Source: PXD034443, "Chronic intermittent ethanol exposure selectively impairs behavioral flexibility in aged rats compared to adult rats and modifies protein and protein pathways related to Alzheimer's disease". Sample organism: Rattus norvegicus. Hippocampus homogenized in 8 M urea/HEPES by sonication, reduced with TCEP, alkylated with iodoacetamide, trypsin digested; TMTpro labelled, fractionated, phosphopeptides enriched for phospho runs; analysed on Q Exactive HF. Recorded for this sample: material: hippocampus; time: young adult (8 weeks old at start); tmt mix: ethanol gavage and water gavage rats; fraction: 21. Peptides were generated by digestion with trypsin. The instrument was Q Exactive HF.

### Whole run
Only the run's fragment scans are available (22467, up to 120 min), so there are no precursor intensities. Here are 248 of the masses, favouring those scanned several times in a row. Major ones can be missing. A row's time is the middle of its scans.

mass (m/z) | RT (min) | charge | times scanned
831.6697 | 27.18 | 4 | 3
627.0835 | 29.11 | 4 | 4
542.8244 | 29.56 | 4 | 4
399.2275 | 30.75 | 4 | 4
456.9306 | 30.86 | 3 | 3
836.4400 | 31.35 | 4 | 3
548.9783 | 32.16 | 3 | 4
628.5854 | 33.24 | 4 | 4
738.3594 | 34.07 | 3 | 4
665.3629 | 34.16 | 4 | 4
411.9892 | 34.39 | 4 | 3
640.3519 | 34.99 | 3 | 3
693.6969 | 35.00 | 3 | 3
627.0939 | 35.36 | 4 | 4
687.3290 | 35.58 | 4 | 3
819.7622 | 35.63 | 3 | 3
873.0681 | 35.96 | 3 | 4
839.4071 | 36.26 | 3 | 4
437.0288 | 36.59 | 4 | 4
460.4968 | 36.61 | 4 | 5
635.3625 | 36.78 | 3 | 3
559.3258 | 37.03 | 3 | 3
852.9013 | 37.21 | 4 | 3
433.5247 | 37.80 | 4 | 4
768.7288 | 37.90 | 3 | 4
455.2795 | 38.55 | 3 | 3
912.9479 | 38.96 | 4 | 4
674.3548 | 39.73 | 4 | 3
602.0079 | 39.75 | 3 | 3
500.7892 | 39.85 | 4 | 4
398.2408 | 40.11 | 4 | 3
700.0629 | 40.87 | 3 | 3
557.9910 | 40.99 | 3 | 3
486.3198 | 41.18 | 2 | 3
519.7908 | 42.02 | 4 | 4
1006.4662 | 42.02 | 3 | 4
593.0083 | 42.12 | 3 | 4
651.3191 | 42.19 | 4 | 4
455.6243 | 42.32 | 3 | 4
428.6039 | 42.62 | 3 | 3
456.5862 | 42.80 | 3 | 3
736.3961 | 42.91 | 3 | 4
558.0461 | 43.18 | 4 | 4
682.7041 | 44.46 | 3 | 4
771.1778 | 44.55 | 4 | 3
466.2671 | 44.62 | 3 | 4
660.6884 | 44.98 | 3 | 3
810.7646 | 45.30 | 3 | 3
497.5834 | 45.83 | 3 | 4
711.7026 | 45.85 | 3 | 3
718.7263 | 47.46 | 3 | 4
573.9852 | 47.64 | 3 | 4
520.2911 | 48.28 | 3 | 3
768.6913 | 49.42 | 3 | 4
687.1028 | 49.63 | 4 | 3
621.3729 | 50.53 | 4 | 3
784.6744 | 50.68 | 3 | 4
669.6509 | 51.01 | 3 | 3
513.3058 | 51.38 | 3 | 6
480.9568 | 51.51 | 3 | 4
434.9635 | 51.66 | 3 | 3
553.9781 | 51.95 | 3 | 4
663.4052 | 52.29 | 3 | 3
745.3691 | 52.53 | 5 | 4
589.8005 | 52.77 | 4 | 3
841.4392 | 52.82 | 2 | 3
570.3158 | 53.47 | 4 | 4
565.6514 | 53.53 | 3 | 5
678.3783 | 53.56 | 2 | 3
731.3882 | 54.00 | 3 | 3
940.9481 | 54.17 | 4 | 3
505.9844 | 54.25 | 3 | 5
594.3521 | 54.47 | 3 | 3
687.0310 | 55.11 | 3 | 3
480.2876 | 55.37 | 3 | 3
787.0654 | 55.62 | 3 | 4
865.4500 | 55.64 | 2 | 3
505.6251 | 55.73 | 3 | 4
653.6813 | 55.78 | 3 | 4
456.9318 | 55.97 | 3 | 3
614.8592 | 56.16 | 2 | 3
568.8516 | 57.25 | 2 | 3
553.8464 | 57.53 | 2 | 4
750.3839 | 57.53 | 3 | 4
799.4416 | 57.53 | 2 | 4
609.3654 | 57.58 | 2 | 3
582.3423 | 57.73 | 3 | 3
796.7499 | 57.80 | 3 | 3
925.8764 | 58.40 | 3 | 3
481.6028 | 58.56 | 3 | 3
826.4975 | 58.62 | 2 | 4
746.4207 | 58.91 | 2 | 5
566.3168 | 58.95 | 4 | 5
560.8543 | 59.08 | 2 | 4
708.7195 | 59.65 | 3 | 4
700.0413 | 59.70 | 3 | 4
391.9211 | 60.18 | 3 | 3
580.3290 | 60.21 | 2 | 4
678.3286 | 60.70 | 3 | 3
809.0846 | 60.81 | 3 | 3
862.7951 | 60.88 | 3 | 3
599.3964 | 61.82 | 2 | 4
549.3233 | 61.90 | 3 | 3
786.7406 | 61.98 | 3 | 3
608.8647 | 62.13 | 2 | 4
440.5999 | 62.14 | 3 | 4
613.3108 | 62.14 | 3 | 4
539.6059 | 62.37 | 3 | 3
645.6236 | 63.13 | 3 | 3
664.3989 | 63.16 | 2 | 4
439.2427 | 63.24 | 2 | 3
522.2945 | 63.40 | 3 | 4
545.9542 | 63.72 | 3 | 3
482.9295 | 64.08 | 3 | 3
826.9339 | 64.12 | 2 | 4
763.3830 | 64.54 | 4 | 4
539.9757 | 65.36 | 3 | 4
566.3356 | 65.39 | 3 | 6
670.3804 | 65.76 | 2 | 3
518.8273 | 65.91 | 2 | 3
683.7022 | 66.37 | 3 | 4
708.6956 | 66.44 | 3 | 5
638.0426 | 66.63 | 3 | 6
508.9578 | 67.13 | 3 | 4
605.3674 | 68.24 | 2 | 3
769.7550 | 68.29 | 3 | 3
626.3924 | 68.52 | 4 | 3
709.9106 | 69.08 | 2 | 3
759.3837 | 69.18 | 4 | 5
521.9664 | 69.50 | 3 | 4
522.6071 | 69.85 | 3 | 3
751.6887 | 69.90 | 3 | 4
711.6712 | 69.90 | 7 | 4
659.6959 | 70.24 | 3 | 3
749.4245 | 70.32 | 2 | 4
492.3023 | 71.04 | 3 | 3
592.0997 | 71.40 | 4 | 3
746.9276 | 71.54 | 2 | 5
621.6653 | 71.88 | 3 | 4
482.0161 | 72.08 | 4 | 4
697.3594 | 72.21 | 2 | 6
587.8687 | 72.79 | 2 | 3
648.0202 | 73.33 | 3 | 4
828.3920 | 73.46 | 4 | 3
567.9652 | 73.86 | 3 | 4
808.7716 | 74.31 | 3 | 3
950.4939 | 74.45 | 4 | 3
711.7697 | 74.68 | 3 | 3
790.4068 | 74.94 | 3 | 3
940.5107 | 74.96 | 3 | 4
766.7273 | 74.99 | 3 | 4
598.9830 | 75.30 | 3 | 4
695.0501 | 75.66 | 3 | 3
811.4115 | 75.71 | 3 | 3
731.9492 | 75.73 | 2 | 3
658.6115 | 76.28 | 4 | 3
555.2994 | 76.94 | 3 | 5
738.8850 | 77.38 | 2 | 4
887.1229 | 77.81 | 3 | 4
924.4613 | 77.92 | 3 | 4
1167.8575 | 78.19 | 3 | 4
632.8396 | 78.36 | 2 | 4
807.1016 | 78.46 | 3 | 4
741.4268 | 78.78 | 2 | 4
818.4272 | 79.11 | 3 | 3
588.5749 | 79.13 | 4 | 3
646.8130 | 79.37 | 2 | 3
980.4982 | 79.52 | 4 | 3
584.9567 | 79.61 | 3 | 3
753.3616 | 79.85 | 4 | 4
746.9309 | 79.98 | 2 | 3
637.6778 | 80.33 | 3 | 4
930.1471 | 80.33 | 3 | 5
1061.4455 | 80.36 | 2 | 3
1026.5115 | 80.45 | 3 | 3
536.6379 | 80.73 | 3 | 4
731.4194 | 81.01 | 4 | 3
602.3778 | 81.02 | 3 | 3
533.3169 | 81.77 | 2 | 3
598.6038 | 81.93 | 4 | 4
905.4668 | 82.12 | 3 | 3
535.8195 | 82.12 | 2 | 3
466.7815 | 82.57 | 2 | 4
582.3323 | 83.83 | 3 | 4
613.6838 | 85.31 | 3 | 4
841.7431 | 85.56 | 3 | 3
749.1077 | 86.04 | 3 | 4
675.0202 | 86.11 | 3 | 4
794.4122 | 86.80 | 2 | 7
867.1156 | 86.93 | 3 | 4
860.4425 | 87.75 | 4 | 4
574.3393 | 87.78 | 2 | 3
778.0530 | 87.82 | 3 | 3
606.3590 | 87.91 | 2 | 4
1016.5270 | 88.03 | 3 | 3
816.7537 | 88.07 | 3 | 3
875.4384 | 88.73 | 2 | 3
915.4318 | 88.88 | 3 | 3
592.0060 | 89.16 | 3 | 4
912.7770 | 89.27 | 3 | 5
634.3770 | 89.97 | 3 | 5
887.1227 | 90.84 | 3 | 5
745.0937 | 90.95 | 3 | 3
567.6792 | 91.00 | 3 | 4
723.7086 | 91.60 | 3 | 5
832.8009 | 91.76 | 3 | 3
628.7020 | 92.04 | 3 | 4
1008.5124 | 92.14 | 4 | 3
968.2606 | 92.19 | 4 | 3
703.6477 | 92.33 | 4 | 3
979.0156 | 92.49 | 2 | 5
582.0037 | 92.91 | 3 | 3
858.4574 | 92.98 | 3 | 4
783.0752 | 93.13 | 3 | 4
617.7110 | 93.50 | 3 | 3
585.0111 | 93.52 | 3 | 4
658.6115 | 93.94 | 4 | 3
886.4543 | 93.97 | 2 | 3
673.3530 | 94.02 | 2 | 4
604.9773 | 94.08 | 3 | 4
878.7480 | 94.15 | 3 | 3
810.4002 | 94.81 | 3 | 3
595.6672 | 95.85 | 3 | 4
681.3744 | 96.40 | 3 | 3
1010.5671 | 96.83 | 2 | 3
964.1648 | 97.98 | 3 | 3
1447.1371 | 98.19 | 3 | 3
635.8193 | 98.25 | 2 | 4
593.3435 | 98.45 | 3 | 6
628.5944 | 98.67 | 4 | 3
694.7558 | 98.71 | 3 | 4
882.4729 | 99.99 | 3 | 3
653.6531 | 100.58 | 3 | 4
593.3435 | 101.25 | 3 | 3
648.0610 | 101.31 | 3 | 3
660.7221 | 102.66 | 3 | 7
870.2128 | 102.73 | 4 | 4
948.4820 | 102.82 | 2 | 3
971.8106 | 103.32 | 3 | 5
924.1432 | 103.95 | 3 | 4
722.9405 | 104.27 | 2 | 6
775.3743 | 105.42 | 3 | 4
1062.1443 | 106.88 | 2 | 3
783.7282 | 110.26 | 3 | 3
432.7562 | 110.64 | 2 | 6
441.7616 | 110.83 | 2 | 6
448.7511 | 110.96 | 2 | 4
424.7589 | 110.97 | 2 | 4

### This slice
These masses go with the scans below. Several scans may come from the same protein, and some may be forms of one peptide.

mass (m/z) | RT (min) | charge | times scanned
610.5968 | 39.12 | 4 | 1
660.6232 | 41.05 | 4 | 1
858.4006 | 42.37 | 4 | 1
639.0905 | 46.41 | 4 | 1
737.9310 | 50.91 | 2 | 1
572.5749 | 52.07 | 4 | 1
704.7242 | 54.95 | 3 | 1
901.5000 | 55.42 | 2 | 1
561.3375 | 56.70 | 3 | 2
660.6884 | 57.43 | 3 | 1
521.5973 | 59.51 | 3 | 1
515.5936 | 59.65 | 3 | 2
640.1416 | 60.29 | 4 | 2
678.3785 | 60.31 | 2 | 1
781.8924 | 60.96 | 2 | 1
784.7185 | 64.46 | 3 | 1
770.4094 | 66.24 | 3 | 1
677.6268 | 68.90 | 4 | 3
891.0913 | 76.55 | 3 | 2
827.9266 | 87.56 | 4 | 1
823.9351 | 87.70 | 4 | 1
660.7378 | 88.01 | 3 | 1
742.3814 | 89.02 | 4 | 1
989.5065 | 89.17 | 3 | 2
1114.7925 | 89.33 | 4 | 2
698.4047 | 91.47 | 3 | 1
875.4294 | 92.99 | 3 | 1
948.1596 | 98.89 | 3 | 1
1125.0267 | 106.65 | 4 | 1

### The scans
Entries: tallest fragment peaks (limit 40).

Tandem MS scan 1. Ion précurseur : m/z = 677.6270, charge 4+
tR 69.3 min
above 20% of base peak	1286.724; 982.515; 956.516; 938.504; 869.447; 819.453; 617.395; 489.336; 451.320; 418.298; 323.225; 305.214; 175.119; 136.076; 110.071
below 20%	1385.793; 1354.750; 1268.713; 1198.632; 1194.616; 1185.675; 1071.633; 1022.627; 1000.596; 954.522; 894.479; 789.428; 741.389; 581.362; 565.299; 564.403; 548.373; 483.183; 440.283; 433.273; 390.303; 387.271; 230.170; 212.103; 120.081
Ion assignments: no assignments
Interpretation: none found

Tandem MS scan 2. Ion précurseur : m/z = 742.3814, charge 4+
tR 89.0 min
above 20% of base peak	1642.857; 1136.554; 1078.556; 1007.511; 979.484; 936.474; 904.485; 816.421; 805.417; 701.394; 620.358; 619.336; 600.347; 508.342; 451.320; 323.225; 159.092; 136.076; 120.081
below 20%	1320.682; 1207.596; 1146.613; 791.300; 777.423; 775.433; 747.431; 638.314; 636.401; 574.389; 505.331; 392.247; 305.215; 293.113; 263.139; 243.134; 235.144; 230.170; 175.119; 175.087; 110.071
Ion assignments: imm(Y) at 136.076 | b3 at 620.358 | y2 at 508.342 | y1 at 451.320 | imm(W) at 159.092 | b7 at 1136.554 | b6 at 1007.511 | b5 at 936.474 | y3 at 636.401 | cleaved tag at 305.215 | b2 at 505.331 | y4-NH3 at 747.431 | b1 at 392.247
Interpretation: (+304.21)-SLDW(+15.99)NAEYEVYVVAENQQGK(+304.21)
How sure: weak

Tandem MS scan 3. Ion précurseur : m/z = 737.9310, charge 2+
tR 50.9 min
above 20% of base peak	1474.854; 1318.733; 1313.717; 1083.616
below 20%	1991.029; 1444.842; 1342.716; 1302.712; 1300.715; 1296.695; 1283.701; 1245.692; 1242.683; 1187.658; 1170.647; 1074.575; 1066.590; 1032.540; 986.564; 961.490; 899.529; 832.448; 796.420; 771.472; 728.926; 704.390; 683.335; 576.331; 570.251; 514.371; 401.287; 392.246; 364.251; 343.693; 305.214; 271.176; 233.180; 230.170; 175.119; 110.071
Ion assignments: precursor at 1474.854 | y9 at 1083.616 | b6 at 961.490 | b1 at 392.246 | y1 at 175.119 | y4 at 514.371 | b5 at 832.448 | b7 at 1074.575 | b4 at 704.390 | b8 at 1187.658 | precursor-H2O^2 at 728.926 | a1 at 364.251 | cleaved tag at 305.214 | internal PSQQE at 570.251 | b3 at 576.331 | internal PSQQEI at 683.335 | y6 at 771.472 | y3 at 401.287 | y2-NH3 at 271.176 | y8 at 986.564 | y9-NH3 at 1066.590 | y7 at 899.529
Interpretation: (+304.21)-SPSQQEILLR
How sure: very strong

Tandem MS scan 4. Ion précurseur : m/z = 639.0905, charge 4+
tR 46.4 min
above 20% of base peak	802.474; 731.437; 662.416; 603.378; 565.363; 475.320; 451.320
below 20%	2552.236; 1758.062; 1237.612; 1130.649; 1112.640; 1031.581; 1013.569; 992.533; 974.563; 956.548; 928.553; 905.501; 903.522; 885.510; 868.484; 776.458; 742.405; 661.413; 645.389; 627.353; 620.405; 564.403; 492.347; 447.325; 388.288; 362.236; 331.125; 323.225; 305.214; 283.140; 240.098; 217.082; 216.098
Ion assignments: y3 at 662.416 | b3 at 603.378 | b2 at 475.320 | b4 at 731.437 | y1 at 451.320 | b5 at 802.474 | y2 at 565.363 | b6-H2O at 885.510 | b8 at 1031.581 | b6 at 903.522 | y4 at 776.458 | b1 at 362.236 | b7-H2O at 956.548 | b8-H2O at 1013.569 | internal SQD at 331.125 | y3-NH3 at 645.389 | cleaved tag at 305.214 | internal SQ at 216.098 | b9 at 1130.649 | a2 at 447.325 | y6 at 992.533 | b9-H2O at 1112.640 | internal DT at 217.082 | y5 at 905.501 | b7 at 974.563
Interpretation: (+304.21)-GIQQATAGVSQDTSENPNK(+304.21)
How sure: very strong

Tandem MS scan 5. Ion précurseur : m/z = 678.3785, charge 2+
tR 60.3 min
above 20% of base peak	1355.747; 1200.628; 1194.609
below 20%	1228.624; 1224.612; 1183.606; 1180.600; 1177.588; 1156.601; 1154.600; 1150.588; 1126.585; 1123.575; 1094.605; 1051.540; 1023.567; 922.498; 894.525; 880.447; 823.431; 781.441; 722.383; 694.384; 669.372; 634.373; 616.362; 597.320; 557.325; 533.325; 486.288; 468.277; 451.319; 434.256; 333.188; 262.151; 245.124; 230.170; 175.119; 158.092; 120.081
Ion assignments: precursor at 1355.747 | b4 at 781.441 | y8 at 922.498 | y3 at 333.188 | y1 at 175.119 | b1 at 434.256 | b3 at 634.373 | b5 at 894.525 | b6 at 1023.567 | y7 at 823.431 | imm(F) at 120.081 | y1-NH3 at 158.092 | b2 at 533.325 | precursor-H2O^2 at 669.372 | y6 at 722.383 | y2-NH3 at 245.124 | b7 at 1094.605 | b3-H2O at 616.362 | y2 at 262.151
Interpretation: (+304.21)-EVTFLEASR
How sure: very strong

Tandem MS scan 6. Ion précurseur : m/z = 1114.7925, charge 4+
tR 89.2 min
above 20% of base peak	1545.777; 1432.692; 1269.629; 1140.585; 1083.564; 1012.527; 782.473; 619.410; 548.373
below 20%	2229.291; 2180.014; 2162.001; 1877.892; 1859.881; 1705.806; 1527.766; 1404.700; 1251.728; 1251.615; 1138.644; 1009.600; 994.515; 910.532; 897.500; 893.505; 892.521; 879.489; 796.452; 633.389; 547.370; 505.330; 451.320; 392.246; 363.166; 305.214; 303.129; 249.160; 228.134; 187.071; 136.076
Ion assignments: y2 at 548.373 | b9 at 1269.629 | b10 at 1432.692 | b7 at 1083.564 | y3 at 619.410 | b11 at 1545.777 | b6 at 1012.527 | b8 at 1140.585 | y4 at 782.473 | b4 at 796.452 | imm(Y) at 136.076 | b3 at 633.389 | b5 at 897.500 | y5 at 910.532 | y1 at 451.320 | y6 at 1009.600 | y5-NH3 at 893.505 | b17-H2O at 2162.001 | b2 at 505.330 | y7 at 1138.644 | b12 at 1705.806 | b6-H2O at 994.515 | b9-H2O at 1251.615 | b5-H2O at 879.489 | b14-H2O at 1859.881 | internal VQ at 228.134 | b1 at 392.246 | b17 at 2180.014 | y8 at 1251.728 | a10 at 1404.700 | internal SNT at 303.129 | b11-H2O at 1527.766 | cleaved tag at 305.214 | internal DA at 187.071 | b14 at 1877.892 | internal QYA at 363.166
Interpretation: (+304.21)-SIQYTDAGEYIC(+57.02)TASNTIGQDSQSM(+15.99)YLEVQYAPK(+304.21)
How sure: very strong

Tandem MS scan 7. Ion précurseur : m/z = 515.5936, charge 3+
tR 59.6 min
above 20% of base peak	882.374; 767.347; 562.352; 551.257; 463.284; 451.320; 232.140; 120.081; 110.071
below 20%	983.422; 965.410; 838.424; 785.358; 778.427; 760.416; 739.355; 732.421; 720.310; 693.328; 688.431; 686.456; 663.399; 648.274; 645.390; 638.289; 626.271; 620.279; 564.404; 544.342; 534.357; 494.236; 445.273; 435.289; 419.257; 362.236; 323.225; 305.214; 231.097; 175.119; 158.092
Ion assignments: b2 at 463.284 | imm(F) at 120.081 | y2 at 232.140 | b3 at 562.352 | y5 at 551.257 | y7 at 767.347 | y8 at 882.374 | b1 at 362.236 | y9 at 983.422 | a3 at 534.357 | a2 at 435.289 | b2-H2O at 445.273 | b5-H2O at 760.416 | y6 at 620.279 | b5 at 778.427 | b4 at 663.399 | y1 at 175.119 | y1-NH3 at 158.092 | y4 at 494.236 | cleaved tag at 305.214 | b3-H2O at 544.342 | b4-H2O at 645.390 | y9-H2O at 965.410
Interpretation: (+304.21)-GTVTDFS(-18.01)GFDGR
How sure: moderate

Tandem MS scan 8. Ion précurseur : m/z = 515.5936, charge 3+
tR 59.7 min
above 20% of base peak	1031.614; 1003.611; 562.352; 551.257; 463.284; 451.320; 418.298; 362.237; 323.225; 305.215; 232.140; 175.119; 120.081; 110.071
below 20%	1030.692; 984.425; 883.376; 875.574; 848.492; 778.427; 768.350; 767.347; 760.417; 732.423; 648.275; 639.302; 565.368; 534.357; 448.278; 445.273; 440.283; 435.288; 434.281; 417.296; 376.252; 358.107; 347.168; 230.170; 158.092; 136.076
Ion assignments: imm(F) at 120.081 | b2 at 463.284 | y2 at 232.140 | b3 at 562.352 | y5 at 551.257 | cleaved tag at 305.215 | y1 at 175.119 | b1 at 362.237 | b2-H2O at 445.273 | a2 at 435.288 | a3 at 534.357 | b5-H2O at 760.417 | b5 at 778.427 | y1-NH3 at 158.092 | y7 at 767.347 | y3 at 347.168
Interpretation: (+304.21)-GTVTDFS(-18.01)GFDGR
How sure: strong

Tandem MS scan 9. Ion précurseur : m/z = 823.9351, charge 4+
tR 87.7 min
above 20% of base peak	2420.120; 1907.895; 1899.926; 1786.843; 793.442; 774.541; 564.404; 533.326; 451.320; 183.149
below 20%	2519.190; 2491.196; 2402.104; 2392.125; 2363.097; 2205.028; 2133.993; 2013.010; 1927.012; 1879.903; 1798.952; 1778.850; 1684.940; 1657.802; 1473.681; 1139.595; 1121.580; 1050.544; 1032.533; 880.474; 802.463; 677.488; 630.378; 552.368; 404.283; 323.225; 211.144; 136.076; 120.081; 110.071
Ion assignments: y4 at 774.541 | b20 at 2420.120 | y2 at 564.404 | y1 at 451.320 | b14 at 1907.895 | b2 at 533.326 | internal PI-CO at 183.149 | b4 at 793.442 | b16 at 2133.993 | b5 at 880.474 | a21 at 2491.196 | b21 at 2519.190 | internal PI at 211.144 | b17 at 2205.028 | imm(F) at 120.081 | y15 at 1927.012 | y3 at 677.488 | b19 at 2363.097 | b1 at 404.283 | b8-H2O at 1121.580 | b7-H2O at 1050.544 | b3 at 630.378 | imm(Y) at 136.076 | y14 at 1798.952 | a14 at 1879.903 | a20 at 2392.125 | b20-H2O at 2402.104 | b8 at 1139.595
Interpretation: (+304.21)-VEPYSSTAQVQFDEPEATGGVPILK(+304.21), carrying a sodium ion in place of a proton (+21.982 Da) at an undetermined site
How sure: strong

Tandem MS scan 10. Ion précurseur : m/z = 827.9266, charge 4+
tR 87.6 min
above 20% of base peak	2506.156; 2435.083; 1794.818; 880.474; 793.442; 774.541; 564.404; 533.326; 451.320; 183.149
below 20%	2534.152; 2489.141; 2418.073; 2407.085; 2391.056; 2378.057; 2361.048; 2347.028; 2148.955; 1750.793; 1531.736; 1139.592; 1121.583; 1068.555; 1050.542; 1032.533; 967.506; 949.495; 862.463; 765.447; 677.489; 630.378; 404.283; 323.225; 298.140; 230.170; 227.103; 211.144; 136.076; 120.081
Relative to scan 9, this peptide measures about 15.97 Da heavier. Shared peaks include scan 9's b3, b4, b5, b8, y1, y2, y3 and y4.
Ion assignments: y4 at 774.541 | y2 at 564.404 | b2 at 533.326 | y1 at 451.320 | internal PI-CO at 183.149 | b4 at 793.442 | b5 at 880.474 | y3 at 677.489 | internal PI at 211.144 | b20-H2O at 2418.073 | b3 at 630.378 | b1 at 404.283 | b7-H2O at 1050.542 | b6-H2O at 949.495 | imm(F) at 120.081 | b8-H2O at 1121.583 | imm(Y) at 136.076 | internal EP at 227.103 | b8 at 1139.592 | b5-H2O at 862.463 | b19-H2O at 2361.048 | b6 at 967.506 | a4 at 765.447 | internal PEA at 298.140 | b7 at 1068.555
Interpretation: (+304.21)-VEPYSSTAQVQFDEPEATGGVPILK(+304.21) and a calcium ion in place of two protons (+37.947 Da), position not fixed by the fragments
How sure: strong

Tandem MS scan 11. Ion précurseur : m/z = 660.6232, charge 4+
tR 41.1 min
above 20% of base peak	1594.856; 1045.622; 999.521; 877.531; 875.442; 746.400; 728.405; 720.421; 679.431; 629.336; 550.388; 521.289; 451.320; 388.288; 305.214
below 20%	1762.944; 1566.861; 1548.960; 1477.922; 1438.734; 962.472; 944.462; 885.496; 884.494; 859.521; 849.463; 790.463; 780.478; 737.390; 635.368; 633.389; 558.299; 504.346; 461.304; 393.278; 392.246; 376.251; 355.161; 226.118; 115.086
Ion assignments: b2 at 521.289 | b9 at 1594.856 | y5 at 877.531 | y1 at 451.320 | y7 at 1045.622 | b4 at 746.400 | cleaved tag at 305.214 | b5 at 875.442 | y2 at 550.388 | y3 at 679.431 | internal SEAK(+304.21) at 720.421 | internal PQ at 226.118 | a9 at 1566.861 | b11 at 1762.944 | y4 at 780.478 | internal AK(+304.21) at 504.346 | b6-H2O at 944.462 | internal EAK(+304.21) at 633.389 | y8 at 1477.922 | b6 at 962.472 | b1 at 392.246 | internal EPQ at 355.161 | y5-H2O at 859.521 | y9 at 1548.960
Interpretation: (+304.21)-SEPQESEAK(+304.21)PAPTEVK(+304.21)
How sure: very strong

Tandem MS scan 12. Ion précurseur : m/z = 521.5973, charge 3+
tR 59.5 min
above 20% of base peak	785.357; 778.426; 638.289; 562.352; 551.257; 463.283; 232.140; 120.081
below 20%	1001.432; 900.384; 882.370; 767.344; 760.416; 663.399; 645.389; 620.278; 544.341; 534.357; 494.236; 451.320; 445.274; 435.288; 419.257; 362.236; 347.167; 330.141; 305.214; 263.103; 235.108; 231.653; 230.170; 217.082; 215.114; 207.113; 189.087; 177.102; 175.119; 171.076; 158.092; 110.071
Compared with scan 8, this peptide measures about 18.01 Da heavier. The peaks in common include that scan's b1, b2, b3, b5, y1, y2, y3 and y5. Shifted by that mass: that scan's y7 to 785.357.
Ion assignments: imm(F) at 120.081 | b5 at 778.426 | b2 at 463.283 | y6 at 638.289 | y2 at 232.140 | y5 at 551.257 | b3 at 562.352 | y7 at 785.357 | y8 at 900.384 | b4-H2O at 645.389 | b2-H2O at 445.274 | a3 at 534.357 | b4 at 663.399 | internal FS at 235.108 | b1 at 362.236 | y4 at 494.236 | a2 at 435.288 | internal TD at 217.082 | y3 at 347.167 | y1-NH3 at 158.092 | y1 at 175.119 | b5-H2O at 760.416 | b3-H2O at 544.341 | y9 at 1001.432 | y3-NH3 at 330.141 | y7-H2O at 767.344 | y2-NH3 at 215.114 | internal DF at 263.103 | internal FS-CO at 207.113 | y8-H2O at 882.370 | cleaved tag at 305.214 | y6-H2O at 620.278 | internal TD-CO at 189.087
Interpretation: (+304.21)-GTVTDFSGFDGR
How sure: very strong

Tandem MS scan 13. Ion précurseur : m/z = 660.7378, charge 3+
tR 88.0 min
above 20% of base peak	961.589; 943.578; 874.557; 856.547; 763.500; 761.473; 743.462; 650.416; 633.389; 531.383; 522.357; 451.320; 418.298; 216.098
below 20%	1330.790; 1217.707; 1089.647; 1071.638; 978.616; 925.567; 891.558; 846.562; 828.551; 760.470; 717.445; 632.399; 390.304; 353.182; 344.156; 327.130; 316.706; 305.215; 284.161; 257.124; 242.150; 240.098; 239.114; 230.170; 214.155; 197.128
Ion assignments: b4 at 761.473 | y2 at 522.357 | y1 at 451.320 | b5 at 874.557 | b4-H2O at 743.462 | y3 at 650.416 | b6 at 961.589 | y4 at 763.500 | b5-H2O at 856.547 | b1 at 418.298 | b2 at 531.383 | b6-H2O at 943.578 | y3-NH3 at 633.389 | internal SQ at 216.098 | b8 at 1217.707 | b7-H2O at 1071.638 | b7 at 1089.647 | internal SQQ at 344.156 | cleaved tag at 305.215 | internal QQ at 257.124 | y5 at 891.558 | a5 at 846.562 | a1 at 390.304 | internal QL at 242.150 | b9 at 1330.790 | internal QL-CO at 214.155
Interpretation: (+304.21)-IIETLSQQLQAK(+304.21)
How sure: very strong

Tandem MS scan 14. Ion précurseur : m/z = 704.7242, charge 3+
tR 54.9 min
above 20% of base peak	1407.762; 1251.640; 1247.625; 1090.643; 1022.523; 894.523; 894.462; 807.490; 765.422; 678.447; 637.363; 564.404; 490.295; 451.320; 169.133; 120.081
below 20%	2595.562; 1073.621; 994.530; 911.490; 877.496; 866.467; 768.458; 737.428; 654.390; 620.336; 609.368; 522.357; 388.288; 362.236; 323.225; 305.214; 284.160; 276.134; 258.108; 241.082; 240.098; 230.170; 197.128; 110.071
Ion assignments: b6 at 1022.523 | y1 at 451.320 | b2 at 490.295 | b4 at 765.422 | b3 at 637.363 | b5 at 894.462 | y5 at 894.523 | imm(F) at 120.081 | y7 at 1090.643 | internal PV-CO at 169.133 | y3 at 678.447 | y2 at 564.404 | y4 at 807.490 | a6 at 994.530 | cleaved tag at 305.214 | internal PV at 197.128 | a3 at 609.368 | internal QE-H2O at 240.098 | internal QE at 258.108 | y7-NH3 at 1073.621 | internal QF at 276.134 | internal PVS at 284.160 | b3-NH3 at 620.336 | y5-NH3 at 877.496 | a5 at 866.467 | b1 at 362.236 | a4 at 737.428
Interpretation: (+304.21)-GQFQEQPVSENLK(+304.21)
How sure: very strong

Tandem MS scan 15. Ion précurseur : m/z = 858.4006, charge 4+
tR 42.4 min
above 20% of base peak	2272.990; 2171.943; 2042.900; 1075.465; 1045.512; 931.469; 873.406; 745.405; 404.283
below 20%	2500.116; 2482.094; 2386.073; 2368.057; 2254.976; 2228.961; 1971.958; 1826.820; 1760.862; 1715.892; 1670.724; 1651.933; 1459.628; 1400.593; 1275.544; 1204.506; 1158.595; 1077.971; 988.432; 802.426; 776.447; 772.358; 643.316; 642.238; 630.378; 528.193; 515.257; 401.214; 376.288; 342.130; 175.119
Ion assignments: y20 at 2272.990 | b1 at 404.283 | y19 at 2171.943 | y18 at 2042.900 | b6 at 931.469 | b7 at 1045.512 | y7 at 873.406 | y9 at 1075.465 | b4 at 745.405 | y20-H2O at 2254.976 | b5 at 802.426 | y21 at 2386.073 | b3 at 630.378 | y22 at 2500.116 | b15 at 1971.958 | y3 at 401.214 | y5 at 643.316 | y8 at 988.432 | b8 at 1158.595 | y6 at 772.358 | y10 at 1204.506 | y1 at 175.119 | y11 at 1275.544 | y4 at 515.257 | a1 at 376.288 | b13 at 1760.862 | y22-H2O at 2482.094 | internal PEDGEN at 642.238 | y19-NH3^2 at 1077.971 | y21-H2O at 2368.057 | y16 at 1826.820 | y13 at 1459.628 | internal PED at 342.130 | internal PEDGE at 528.193 | y15 at 1670.724
Interpretation: (+304.21)-VPEDGENLTESERPNPSAESDTEQNPER
How sure: very strong

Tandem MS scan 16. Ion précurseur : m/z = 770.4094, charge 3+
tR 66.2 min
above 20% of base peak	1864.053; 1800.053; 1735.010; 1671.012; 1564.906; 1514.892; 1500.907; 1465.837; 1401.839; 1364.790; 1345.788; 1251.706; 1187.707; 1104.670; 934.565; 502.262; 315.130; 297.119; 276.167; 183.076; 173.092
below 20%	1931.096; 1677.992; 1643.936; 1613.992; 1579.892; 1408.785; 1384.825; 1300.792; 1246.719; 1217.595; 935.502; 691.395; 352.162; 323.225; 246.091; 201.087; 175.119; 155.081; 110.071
Ion assignments: y11-CH4SO at 1500.907 | y13-CH4SO at 1671.012 | b3-H2O at 297.119 | y10-CH4SO at 1401.839 | y11 at 1564.906 | y13 at 1735.010 | y10 at 1465.837 | y8-CH4SO at 1187.707 | b3 at 315.130 | y7 at 1104.670 | y4 at 502.262 | y14-CH4SO at 1800.053 | y14 at 1864.053 | y8 at 1251.706 | y9 at 1364.790 | y2 at 276.167 | b2-H2O at 183.076 | y5 at 934.565 | a2 at 173.092 | y9-CH4SO at 1300.792 | y12-CH4SO at 1613.992 | b2 at 201.087 | y12 at 1677.992 | y1 at 175.119 | y15-CH4SO at 1931.096 | internal NM at 246.091
Interpretation: EANMEGIVTIM(+15.99)GLK(+304.21)PETR
How sure: very strong

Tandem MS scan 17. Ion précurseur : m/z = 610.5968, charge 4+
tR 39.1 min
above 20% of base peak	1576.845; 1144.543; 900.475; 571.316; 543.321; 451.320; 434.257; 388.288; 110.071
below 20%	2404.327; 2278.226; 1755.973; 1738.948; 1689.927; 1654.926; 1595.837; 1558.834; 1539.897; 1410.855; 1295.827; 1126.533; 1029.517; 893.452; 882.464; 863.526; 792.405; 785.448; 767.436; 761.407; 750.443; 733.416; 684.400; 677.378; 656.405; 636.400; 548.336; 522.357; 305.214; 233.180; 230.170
Ion assignments: b2 at 571.316 | b1 at 434.257 | b8 at 1576.845 | imm(H) at 110.071 | b7 at 1144.543 | y1 at 451.320 | b5 at 900.475 | a2 at 543.321 | b3 at 684.400 | y2 at 522.357 | cleaved tag at 305.214 | y3 at 636.400 | y4 at 750.443 | b4 at 785.448 | y10 at 1755.973 | b8-H2O at 1558.834 | b6 at 1029.517 | b4-H2O at 767.436 | b5-H2O at 882.464 | a3 at 656.405 | b7-H2O at 1126.533 | y9 at 1654.926 | y4-NH3 at 733.416 | y6 at 1295.827 | y5 at 863.526 | y10-NH3 at 1738.948 | internal DEDK(+304.21) at 792.405 | y8 at 1539.897 | b9 at 1689.927 | internal EDK(+304.21) at 677.378 | y7 at 1410.855 | internal DK(+304.21) at 548.336
Interpretation: (+304.21)-EHLTDEDK(+304.21)LNNAK(+304.21)
How sure: very strong

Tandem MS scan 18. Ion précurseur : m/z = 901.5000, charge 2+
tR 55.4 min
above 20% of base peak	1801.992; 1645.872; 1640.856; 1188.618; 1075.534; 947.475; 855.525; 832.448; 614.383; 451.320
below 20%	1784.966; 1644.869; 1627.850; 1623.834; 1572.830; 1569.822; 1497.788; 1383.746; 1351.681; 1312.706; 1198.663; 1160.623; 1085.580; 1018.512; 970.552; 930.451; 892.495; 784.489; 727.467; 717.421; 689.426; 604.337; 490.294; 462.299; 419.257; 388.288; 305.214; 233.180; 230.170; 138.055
Ion assignments: precursor at 1801.992 | b6 at 947.475 | y2 at 614.383 | y5 at 855.525 | b8 at 1075.534 | b9 at 1188.618 | y1 at 451.320 | b5 at 832.448 | b3 at 604.337 | y4 at 784.489 | y6 at 970.552 | b1 at 419.257 | y7 at 1085.580 | b7 at 1018.512 | b4 at 717.421 | b10 at 1351.681 | b2 at 490.294 | cleaved tag at 305.214 | y3 at 727.467 | a9 at 1160.623 | y9 at 1312.706 | y10 at 1383.746 | a4 at 689.426 | y8 at 1198.663 | precursor-H2O^2 at 892.495 | b6-NH3 at 930.451 | a2 at 462.299
Interpretation: (+304.21)-NANIDDAGIYK(+304.21)
How sure: very strong

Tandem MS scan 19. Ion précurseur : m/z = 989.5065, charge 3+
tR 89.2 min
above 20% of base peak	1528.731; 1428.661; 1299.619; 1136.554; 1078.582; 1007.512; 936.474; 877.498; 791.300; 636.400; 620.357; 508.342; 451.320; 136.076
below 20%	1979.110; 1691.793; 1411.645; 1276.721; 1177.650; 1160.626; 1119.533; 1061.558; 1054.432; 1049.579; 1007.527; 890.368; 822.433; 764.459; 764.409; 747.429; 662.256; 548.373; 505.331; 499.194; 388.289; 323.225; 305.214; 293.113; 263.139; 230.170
Ion assignments: b3 at 620.357 | b7 at 1136.554 | y2 at 508.342 | imm(Y) at 136.076 | b8 at 1299.619 | y7 at 1078.582 | b6 at 1007.512 | b5 at 936.474 | b9 at 1428.661 | y3 at 636.400 | y1 at 451.320 | b7-NH3 at 1119.533 | internal EY at 293.113 | y8 at 1177.650 | b9-NH3 at 1411.645 | y4 at 764.459 | b4 at 822.433 | y7-NH3 at 1061.558 | cleaved tag at 305.214 | y4-NH3 at 747.429 | internal VY at 263.139 | b2 at 505.331 | y8-NH3 at 1160.626 | y9 at 1276.721
Interpretation: (+304.21)-SLDW(+15.99)NAEYEVYVVAENQQGK(+304.21)
How sure: strong

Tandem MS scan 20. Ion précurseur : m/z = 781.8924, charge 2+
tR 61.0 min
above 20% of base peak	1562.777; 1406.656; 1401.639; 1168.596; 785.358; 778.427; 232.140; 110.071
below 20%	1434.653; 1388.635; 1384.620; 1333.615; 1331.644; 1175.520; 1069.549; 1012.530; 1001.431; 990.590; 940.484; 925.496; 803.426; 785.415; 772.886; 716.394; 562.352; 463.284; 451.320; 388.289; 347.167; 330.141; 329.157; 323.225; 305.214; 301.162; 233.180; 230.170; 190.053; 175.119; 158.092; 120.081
The same neutral mass as scan 12, in a different charge state. Recurring here: that scan's b2, b3, b5, y1, y2, y3, y7 and y9.
Ion assignments: precursor at 1562.777 | y2 at 232.140 | y7 at 785.358 | b5 at 778.427 | b10 at 1331.644 | y3 at 347.167 | imm(F) at 120.081 | y1 at 175.119 | cleaved tag at 305.214 | b3 at 562.352 | b2 at 463.284 | b8 at 1069.549 | b6 at 925.496 | y1-NH3 at 158.092 | y3-H2O at 329.157 | y3-NH3 at 330.141 | precursor-H2O^2 at 772.886 | y9 at 1001.431 | b7 at 1012.530
Interpretation: (+304.21)-GTVTDFSGFDGR
How sure: very strong

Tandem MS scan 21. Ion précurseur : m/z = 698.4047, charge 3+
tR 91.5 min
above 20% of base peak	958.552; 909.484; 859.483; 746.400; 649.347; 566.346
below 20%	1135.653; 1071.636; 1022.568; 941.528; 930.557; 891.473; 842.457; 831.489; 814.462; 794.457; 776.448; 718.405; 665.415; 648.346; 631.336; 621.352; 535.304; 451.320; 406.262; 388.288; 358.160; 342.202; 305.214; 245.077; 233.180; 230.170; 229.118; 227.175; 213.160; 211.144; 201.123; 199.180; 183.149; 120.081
Ion assignments: b3 at 649.347 | b5 at 859.483 | b4 at 746.400 | b6 at 958.552 | y2 at 566.346 | y5 at 909.484 | y1 at 451.320 | a5 at 831.489 | y3 at 665.415 | b7 at 1071.636 | y4 at 794.457 | y6 at 1022.568 | b2 at 535.304 | y7 at 1135.653 | a6 at 930.557 | internal PL-CO at 183.149 | internal DE at 245.077 | internal LI-CO at 199.180 | cleaved tag at 305.214 | a4 at 718.405 | y4-H2O at 776.448 | internal LID at 342.202 | internal ID at 229.118 | b5-NH3 at 842.457 | internal IDE at 358.160 | y5-H2O at 891.473 | b1 at 406.262 | internal LI at 227.175 | b3-H2O at 631.336 | b6-NH3 at 941.528 | internal PL at 211.144 | internal ID-CO at 201.123 | internal LV at 213.160 | a3 at 621.352
Interpretation: (+304.21)-TENPLVLIDEVDK(+304.21)
How sure: very strong

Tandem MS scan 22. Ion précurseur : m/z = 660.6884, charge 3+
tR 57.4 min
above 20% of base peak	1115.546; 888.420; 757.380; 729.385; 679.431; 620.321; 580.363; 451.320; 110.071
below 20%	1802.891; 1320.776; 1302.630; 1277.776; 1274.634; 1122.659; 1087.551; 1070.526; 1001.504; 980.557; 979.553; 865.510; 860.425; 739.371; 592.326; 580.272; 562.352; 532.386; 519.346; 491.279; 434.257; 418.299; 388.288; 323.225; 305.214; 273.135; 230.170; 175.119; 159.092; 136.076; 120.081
Ion assignments: b4 at 757.380 | b3 at 620.321 | imm(H) at 110.071 | b5 at 888.420 | y2 at 580.363 | b7 at 1115.546 | y1 at 451.320 | y3 at 679.431 | a4 at 729.385 | b6 at 1001.504 | y4 at 865.510 | a5 at 860.425 | cleaved tag at 305.214 | a3 at 592.326 | imm(W) at 159.092 | y2-H2O at 562.352 | a7 at 1087.551 | y5 at 979.553 | b4-H2O at 739.371 | b1 at 434.257 | b2 at 491.279
Interpretation: (+304.21)-EGEHMINWVEK(+304.21)
How sure: very strong

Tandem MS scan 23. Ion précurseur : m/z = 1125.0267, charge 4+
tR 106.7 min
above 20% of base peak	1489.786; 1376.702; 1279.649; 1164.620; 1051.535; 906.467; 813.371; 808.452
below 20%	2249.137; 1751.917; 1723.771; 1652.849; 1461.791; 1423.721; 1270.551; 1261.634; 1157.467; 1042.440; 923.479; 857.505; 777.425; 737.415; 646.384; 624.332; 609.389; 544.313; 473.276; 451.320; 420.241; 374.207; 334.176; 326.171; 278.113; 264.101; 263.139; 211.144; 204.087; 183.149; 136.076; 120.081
Ion assignments: y6 at 813.371 | b6 at 906.467 | b4 at 646.384 | b10 at 1423.721 | b5 at 777.425 | imm(F) at 120.081 | y14 at 1723.771 | y9 at 1157.467 | y10 at 1270.551 | internal SFV at 334.176 | y8 at 1042.440
Interpretation: (+304.21)-AQAAMEFLQELNSDVSGSFVEESPENLLDNDPSFFC(+57.02)R
How sure: strong

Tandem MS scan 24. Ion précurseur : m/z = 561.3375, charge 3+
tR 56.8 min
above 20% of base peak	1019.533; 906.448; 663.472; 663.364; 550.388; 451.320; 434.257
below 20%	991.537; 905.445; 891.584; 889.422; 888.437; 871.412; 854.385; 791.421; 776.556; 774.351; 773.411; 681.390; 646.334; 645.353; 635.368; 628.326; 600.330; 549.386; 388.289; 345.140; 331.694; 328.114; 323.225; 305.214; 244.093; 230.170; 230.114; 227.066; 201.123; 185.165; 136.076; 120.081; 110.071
Ion assignments: b5 at 906.448 | y2 at 550.388 | y1 at 451.320 | b3 at 663.364 | b6 at 1019.533 | y3 at 663.472 | b1 at 434.257 | b3-H2O at 645.353 | b5-H2O at 888.437 | internal QD at 244.093 | cleaved tag at 305.214 | internal TQD at 345.140 | b4-H2O at 773.411 | b4 at 791.421 | b5-NH3 at 889.422 | a3 at 635.368 | a6 at 991.537 | internal QT at 230.114 | y5 at 891.584 | y4 at 776.556 | b3-NH3 at 646.334
Interpretation: (+304.21)-EQTQDLIVK(+304.21)
How sure: very strong

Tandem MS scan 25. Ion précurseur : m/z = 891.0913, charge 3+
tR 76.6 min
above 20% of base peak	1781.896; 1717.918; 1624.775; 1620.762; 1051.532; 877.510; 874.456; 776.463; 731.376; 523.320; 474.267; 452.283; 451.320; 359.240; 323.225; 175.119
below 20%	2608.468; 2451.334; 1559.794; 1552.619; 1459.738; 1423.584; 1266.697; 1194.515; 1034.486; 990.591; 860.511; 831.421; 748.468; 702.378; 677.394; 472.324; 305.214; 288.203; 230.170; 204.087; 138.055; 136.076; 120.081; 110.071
Ion assignments: b2 at 523.320 | y1 at 175.119 | b6 at 877.510 | y3 at 359.240 | b5 at 776.463 | b12-NH3 at 1620.762 | b1 at 452.283 | y8 at 874.456 | y9 at 1034.486 | b4 at 677.394 | cleaved tag at 305.214 | imm(F) at 120.081 | y10 at 1194.515 | b7 at 990.591 | b11-H2O at 1459.738 | y12 at 1423.584 | y4 at 472.324 | y13 at 1552.619 | a5 at 748.468 | y2 at 288.203
Interpretation: (+304.21)-FAPGVTIEEDNC(+57.02)C(+57.02)GC(+57.02)NAIAIR
How sure: very strong

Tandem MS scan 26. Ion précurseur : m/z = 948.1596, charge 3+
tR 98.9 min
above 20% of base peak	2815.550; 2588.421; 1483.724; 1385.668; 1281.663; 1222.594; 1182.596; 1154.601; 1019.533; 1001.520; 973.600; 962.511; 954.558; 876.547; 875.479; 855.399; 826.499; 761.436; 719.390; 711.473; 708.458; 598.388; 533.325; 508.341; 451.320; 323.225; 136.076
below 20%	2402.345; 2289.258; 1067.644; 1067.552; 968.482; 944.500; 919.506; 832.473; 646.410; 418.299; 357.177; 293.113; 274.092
Ion assignments: b7 at 1019.533 | y2 at 598.388 | b8 at 1182.596 | imm(Y) at 136.076 | y1 at 451.320 | y4 at 826.499 | b9 at 1281.663 | b7-H2O at 1001.520 | y3 at 711.473 | b2 at 533.325 | b4 at 761.436 | b6 at 962.511 | y5 at 954.558 | b11 at 1483.724 | b5 at 875.479 | a8 at 1154.601 | b3 at 646.410 | b6-H2O at 944.500 | y6 at 1067.644 | internal YE at 293.113 | internal LQD at 357.177 | b1 at 418.299
Interpretation: (+304.21)-IDIDNSGYVSDYELQDLFK(+304.21)
How sure: very strong
Looks chimeric with: (+304.21)-GAFC(+57.02)DLVWSDPEDVDTWAISPR (3+), giving b5 at 855.399 | b6 at 968.482 | b7 at 1067.552 | y12 at 1385.668

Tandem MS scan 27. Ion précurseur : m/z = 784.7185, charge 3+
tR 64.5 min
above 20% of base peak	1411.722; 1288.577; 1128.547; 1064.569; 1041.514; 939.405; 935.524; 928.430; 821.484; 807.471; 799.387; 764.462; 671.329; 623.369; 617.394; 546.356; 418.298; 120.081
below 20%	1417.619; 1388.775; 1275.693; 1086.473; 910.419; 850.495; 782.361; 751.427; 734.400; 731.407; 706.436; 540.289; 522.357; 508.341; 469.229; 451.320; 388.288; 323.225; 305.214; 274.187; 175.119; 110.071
Ion assignments: b3 at 617.394 | y7 at 928.430 | imm(F) at 120.081 | b5 at 821.484 | b4 at 764.462 | y9 at 1128.547 | b7 at 1064.569 | b2 at 546.356 | y6 at 799.387 | y10 at 1288.577 | y8 at 1041.514 | y5 at 671.329 | b6 at 935.524 | b1 at 418.298 | y1 at 175.119 | y4 at 540.289 | imm(H) at 110.071 | y7-H2O at 910.419 | cleaved tag at 305.214 | y6-NH3 at 782.361 | y2 at 274.187 | y11 at 1417.619
Interpretation: (+304.21)-LQAFGNEC(+57.02)SIEQMEHVR
How sure: very strong

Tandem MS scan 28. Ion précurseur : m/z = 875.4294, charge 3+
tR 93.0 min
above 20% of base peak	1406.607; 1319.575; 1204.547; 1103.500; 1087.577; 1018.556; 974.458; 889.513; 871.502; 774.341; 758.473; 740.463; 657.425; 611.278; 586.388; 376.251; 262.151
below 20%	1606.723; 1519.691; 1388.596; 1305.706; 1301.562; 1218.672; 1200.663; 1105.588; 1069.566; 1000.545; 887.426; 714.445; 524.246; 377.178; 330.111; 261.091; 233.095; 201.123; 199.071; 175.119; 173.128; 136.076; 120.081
Ion assignments: b5 at 758.473 | b4 at 657.425 | b5-H2O at 740.463 | y2 at 262.151 | y12 at 1406.607 | b8-H2O at 1087.577 | y6 at 774.341 | b1 at 376.251 | y8 at 974.458 | b3 at 586.388 | y10 at 1204.547 | b7 at 1018.556 | y5 at 611.278 | y11 at 1319.575 | b6 at 889.513 | b6-H2O at 871.502 | y9 at 1103.500 | b8 at 1105.588 | y7 at 887.426 | y12-H2O at 1388.596 | y14 at 1606.723 | b9-H2O at 1200.663 | internal ME at 261.091 | y1 at 175.119 | y13 at 1519.691 | y3 at 377.178 | y4 at 524.246 | imm(F) at 120.081 | internal SL-CO at 173.128 | b10 at 1305.706 | b7-H2O at 1000.545 | y11-H2O at 1301.562 | internal TM at 233.095 | b9 at 1218.672 | internal SL at 201.123 | imm(Y) at 136.076
Interpretation: (+304.21)-APLATMESLSDTESLYSFDSR
How sure: very strong

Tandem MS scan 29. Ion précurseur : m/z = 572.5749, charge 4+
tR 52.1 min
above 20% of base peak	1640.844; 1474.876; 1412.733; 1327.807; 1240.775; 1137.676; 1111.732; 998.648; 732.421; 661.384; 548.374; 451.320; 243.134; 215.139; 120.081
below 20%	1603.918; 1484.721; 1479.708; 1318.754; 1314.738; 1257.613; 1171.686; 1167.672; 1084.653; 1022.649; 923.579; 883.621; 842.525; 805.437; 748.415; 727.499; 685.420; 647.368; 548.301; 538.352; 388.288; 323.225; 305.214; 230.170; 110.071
Ion assignments: y2 at 548.374 | y1 at 451.320 | b7 at 1412.733 | b9 at 1640.844 | b5 at 1137.676 | b4 at 1022.649 | cleaved tag at 305.214 | b3 at 923.579
Interpretation: (+304.21)-EK(+304.21)GVDC(+57.02)DIDVPK(+304.21)
How sure: very strong

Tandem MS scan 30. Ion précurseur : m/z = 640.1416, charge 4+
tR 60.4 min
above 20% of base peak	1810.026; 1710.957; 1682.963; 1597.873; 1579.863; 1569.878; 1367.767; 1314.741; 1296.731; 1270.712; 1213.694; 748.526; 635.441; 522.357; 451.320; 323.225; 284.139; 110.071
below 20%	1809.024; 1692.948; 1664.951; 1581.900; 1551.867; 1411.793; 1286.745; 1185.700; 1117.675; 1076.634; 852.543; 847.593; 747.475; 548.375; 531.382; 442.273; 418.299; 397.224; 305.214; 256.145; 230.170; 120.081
Ion assignments: b8 at 1597.873 | b6 at 1314.741 | y2 at 522.357 | a8 at 1569.878 | b9 at 1710.957 | y1 at 451.320 | y3 at 635.441 | a9 at 1682.963 | b6-H2O at 1296.731 | b5 at 1213.694 | imm(H) at 110.071 | b8-H2O at 1579.863 | y4 at 748.526 | internal PW at 284.139 | b10 at 1810.026 | b9-H2O at 1692.948 | cleaved tag at 305.214 | a5 at 1185.700 | b2 at 852.543 | internal PW-CO at 256.145 | y5 at 847.593 | a6 at 1286.745 | b7 at 1411.793 | b4 at 1076.634 | internal PWI at 397.224
Interpretation: (+304.21)-K(+304.21)DHSHTPWIVIIAK(+304.21)
How sure: very strong

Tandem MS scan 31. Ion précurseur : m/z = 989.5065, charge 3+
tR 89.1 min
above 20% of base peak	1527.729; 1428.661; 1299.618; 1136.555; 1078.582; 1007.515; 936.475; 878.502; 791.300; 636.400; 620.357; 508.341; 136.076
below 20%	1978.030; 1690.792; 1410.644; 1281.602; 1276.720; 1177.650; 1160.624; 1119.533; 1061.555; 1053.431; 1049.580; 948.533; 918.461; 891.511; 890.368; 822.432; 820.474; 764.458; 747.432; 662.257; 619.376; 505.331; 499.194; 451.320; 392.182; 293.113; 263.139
The same precursor as scan 19 and at about the same time. Recurring here: that scan's b9, y1, y2, y3, y4, y7, y8 and y9.
Ion assignments: b3 at 620.357 | b7 at 1136.555 | b6 at 1007.515 | b9 at 1428.661 | y2 at 508.341 | imm(Y) at 136.076 | b8 at 1299.618 | b5 at 936.475 | y7 at 1078.582 | b10 at 1527.729 | y3 at 636.400 | y5 at 878.502 | y8 at 1177.650 | internal EY at 293.113 | b4 at 822.432 | b9-H2O at 1410.644 | y1 at 451.320 | b7-NH3 at 1119.533 | y4 at 764.458 | internal VY at 263.139 | y7-NH3 at 1061.555 | y4-NH3 at 747.432 | y8-NH3 at 1160.624 | b11 at 1690.792 | b8-H2O at 1281.602 | y9 at 1276.720 | y3-NH3 at 619.376 | internal YEV at 392.182 | b2 at 505.331 | b5-H2O at 918.461
Interpretation: (+304.21)-SLDW(+15.99)NAEYEVYVVAENQQGK(+304.21)
How sure: strong

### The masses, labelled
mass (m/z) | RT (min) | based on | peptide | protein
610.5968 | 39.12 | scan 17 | (+304.21)-EHLTDEDK(+304.21)LNNAK(+304.21) | Pls1
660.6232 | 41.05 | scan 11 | (+304.21)-SEPQESEAK(+304.21)PAPTEVK(+304.21) | Ncam1
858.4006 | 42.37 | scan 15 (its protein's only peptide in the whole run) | (+304.21)-VPEDGENLTESERPNPSAESDTEQNPER | Unc79 (rests on one peptide)
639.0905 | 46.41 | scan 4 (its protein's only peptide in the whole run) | (+304.21)-GIQQATAGVSQDTSENPNK(+304.21) | Nr3c1 (rests on one peptide)
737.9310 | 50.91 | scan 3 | (+304.21)-SPSQQEILLR | Dagla
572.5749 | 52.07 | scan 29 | (+304.21)-EK(+304.21)GVDC(+57.02)DIDVPK(+304.21) | Ptpn11
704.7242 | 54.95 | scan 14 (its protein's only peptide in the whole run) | (+304.21)-GQFQEQPVSENLK(+304.21) | Col4a6 (rests on one peptide)
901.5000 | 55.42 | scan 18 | (+304.21)-NANIDDAGIYK(+304.21) | Ncam1
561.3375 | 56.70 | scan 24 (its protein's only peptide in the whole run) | (+304.21)-EQTQDLIVK(+304.21) | Cog6 (rests on one peptide)
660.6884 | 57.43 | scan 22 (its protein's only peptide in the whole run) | (+304.21)-EGEHMINWVEK(+304.21) | Atp5pb (rests on one peptide)
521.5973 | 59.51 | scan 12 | (+304.21)-GTVTDFSGFDGR | Anxa5
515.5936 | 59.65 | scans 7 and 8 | (+304.21)-GTVTDFS(-18.01)GFDGR | Anxa5
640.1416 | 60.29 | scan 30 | (+304.21)-K(+304.21)DHSHTPWIVIIAK(+304.21) | Nae1
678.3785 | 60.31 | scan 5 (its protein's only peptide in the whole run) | (+304.21)-EVTFLEASR | Rab4b (or a close relative) (rests on one peptide)
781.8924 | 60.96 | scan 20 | (+304.21)-GTVTDFSGFDGR | Anxa5
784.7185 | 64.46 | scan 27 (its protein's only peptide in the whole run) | (+304.21)-LQAFGNEC(+57.02)SIEQMEHVR | Ccdc28a (rests on one peptide)
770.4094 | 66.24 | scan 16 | EANMEGIVTIM(+15.99)GLK(+304.21)PETR | Ncam1
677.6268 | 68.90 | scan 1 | not assigned | -
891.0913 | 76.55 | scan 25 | (+304.21)-FAPGVTIEEDNC(+57.02)C(+57.02)GC(+57.02)NAIAIR | Dagla
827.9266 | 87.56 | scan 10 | (+304.21)-VEPYSSTAQVQFDEPEATGGVPILK(+304.21) + a calcium ion in place of two protons (+37.947 Da) (site open) | Ncam1
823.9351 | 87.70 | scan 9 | (+304.21)-VEPYSSTAQVQFDEPEATGGVPILK(+304.21) and a sodium ion in place of a proton (+21.982 Da), position not fixed by the fragments | Ncam1
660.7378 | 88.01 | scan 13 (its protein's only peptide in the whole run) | (+304.21)-IIETLSQQLQAK(+304.21) | Pfdn2 (rests on one peptide)
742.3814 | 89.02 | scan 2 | (+304.21)-SLDW(+15.99)NAEYEVYVVAENQQGK(+304.21) (only a guess) | Ncam1, if the peptide is right
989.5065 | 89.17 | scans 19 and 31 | (+304.21)-SLDW(+15.99)NAEYEVYVVAENQQGK(+304.21) | Ncam1
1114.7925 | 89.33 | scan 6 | (+304.21)-SIQYTDAGEYIC(+57.02)TASNTIGQDSQSM(+15.99)YLEVQYAPK(+304.21) | Ncam1
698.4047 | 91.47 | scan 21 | (+304.21)-TENPLVLIDEVDK(+304.21) | Lonp1
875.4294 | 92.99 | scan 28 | (+304.21)-APLATMESLSDTESLYSFDSR | Dagla
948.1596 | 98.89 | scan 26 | (+304.21)-IDIDNSGYVSDYELQDLFK(+304.21) | Pls1
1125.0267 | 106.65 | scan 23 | (+304.21)-AQAAMEFLQELNSDVSGSFVEESPENLLDNDPSFFC(+57.02)R | Nae1

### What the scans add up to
- Scans 3, 25 and 28: 3 peptides of Diacylglycerol lipase-alpha (Dagla, Q5YLM1). These scans cover residues 335-355, 777-797 and 954-963 of its 1044 residues.
- Scans 6, 9, 10, 11, 16, 18, 19 and 31: 6 peptides of Neural cell adhesion molecule 1 (Ncam1, P13596). These scans cover residues 85-95, 385-418, 519-543, 565-582, 673-692 and 827-842 of its 858 residues. Scan 2 may belong here too.
- Scans 17 and 26: 2 peptides of Plastin 1 (Pls1, A0A0G2QC04). These scans cover residues 23-41 and 581-593 of its 637 residues.
- Scans 23 and 30: 2 peptides of NEDD8-activating enzyme E1 regulatory subunit (Nae1, Q9Z1A5). These scans cover residues 86-122 and 207-220 of its 534 residues.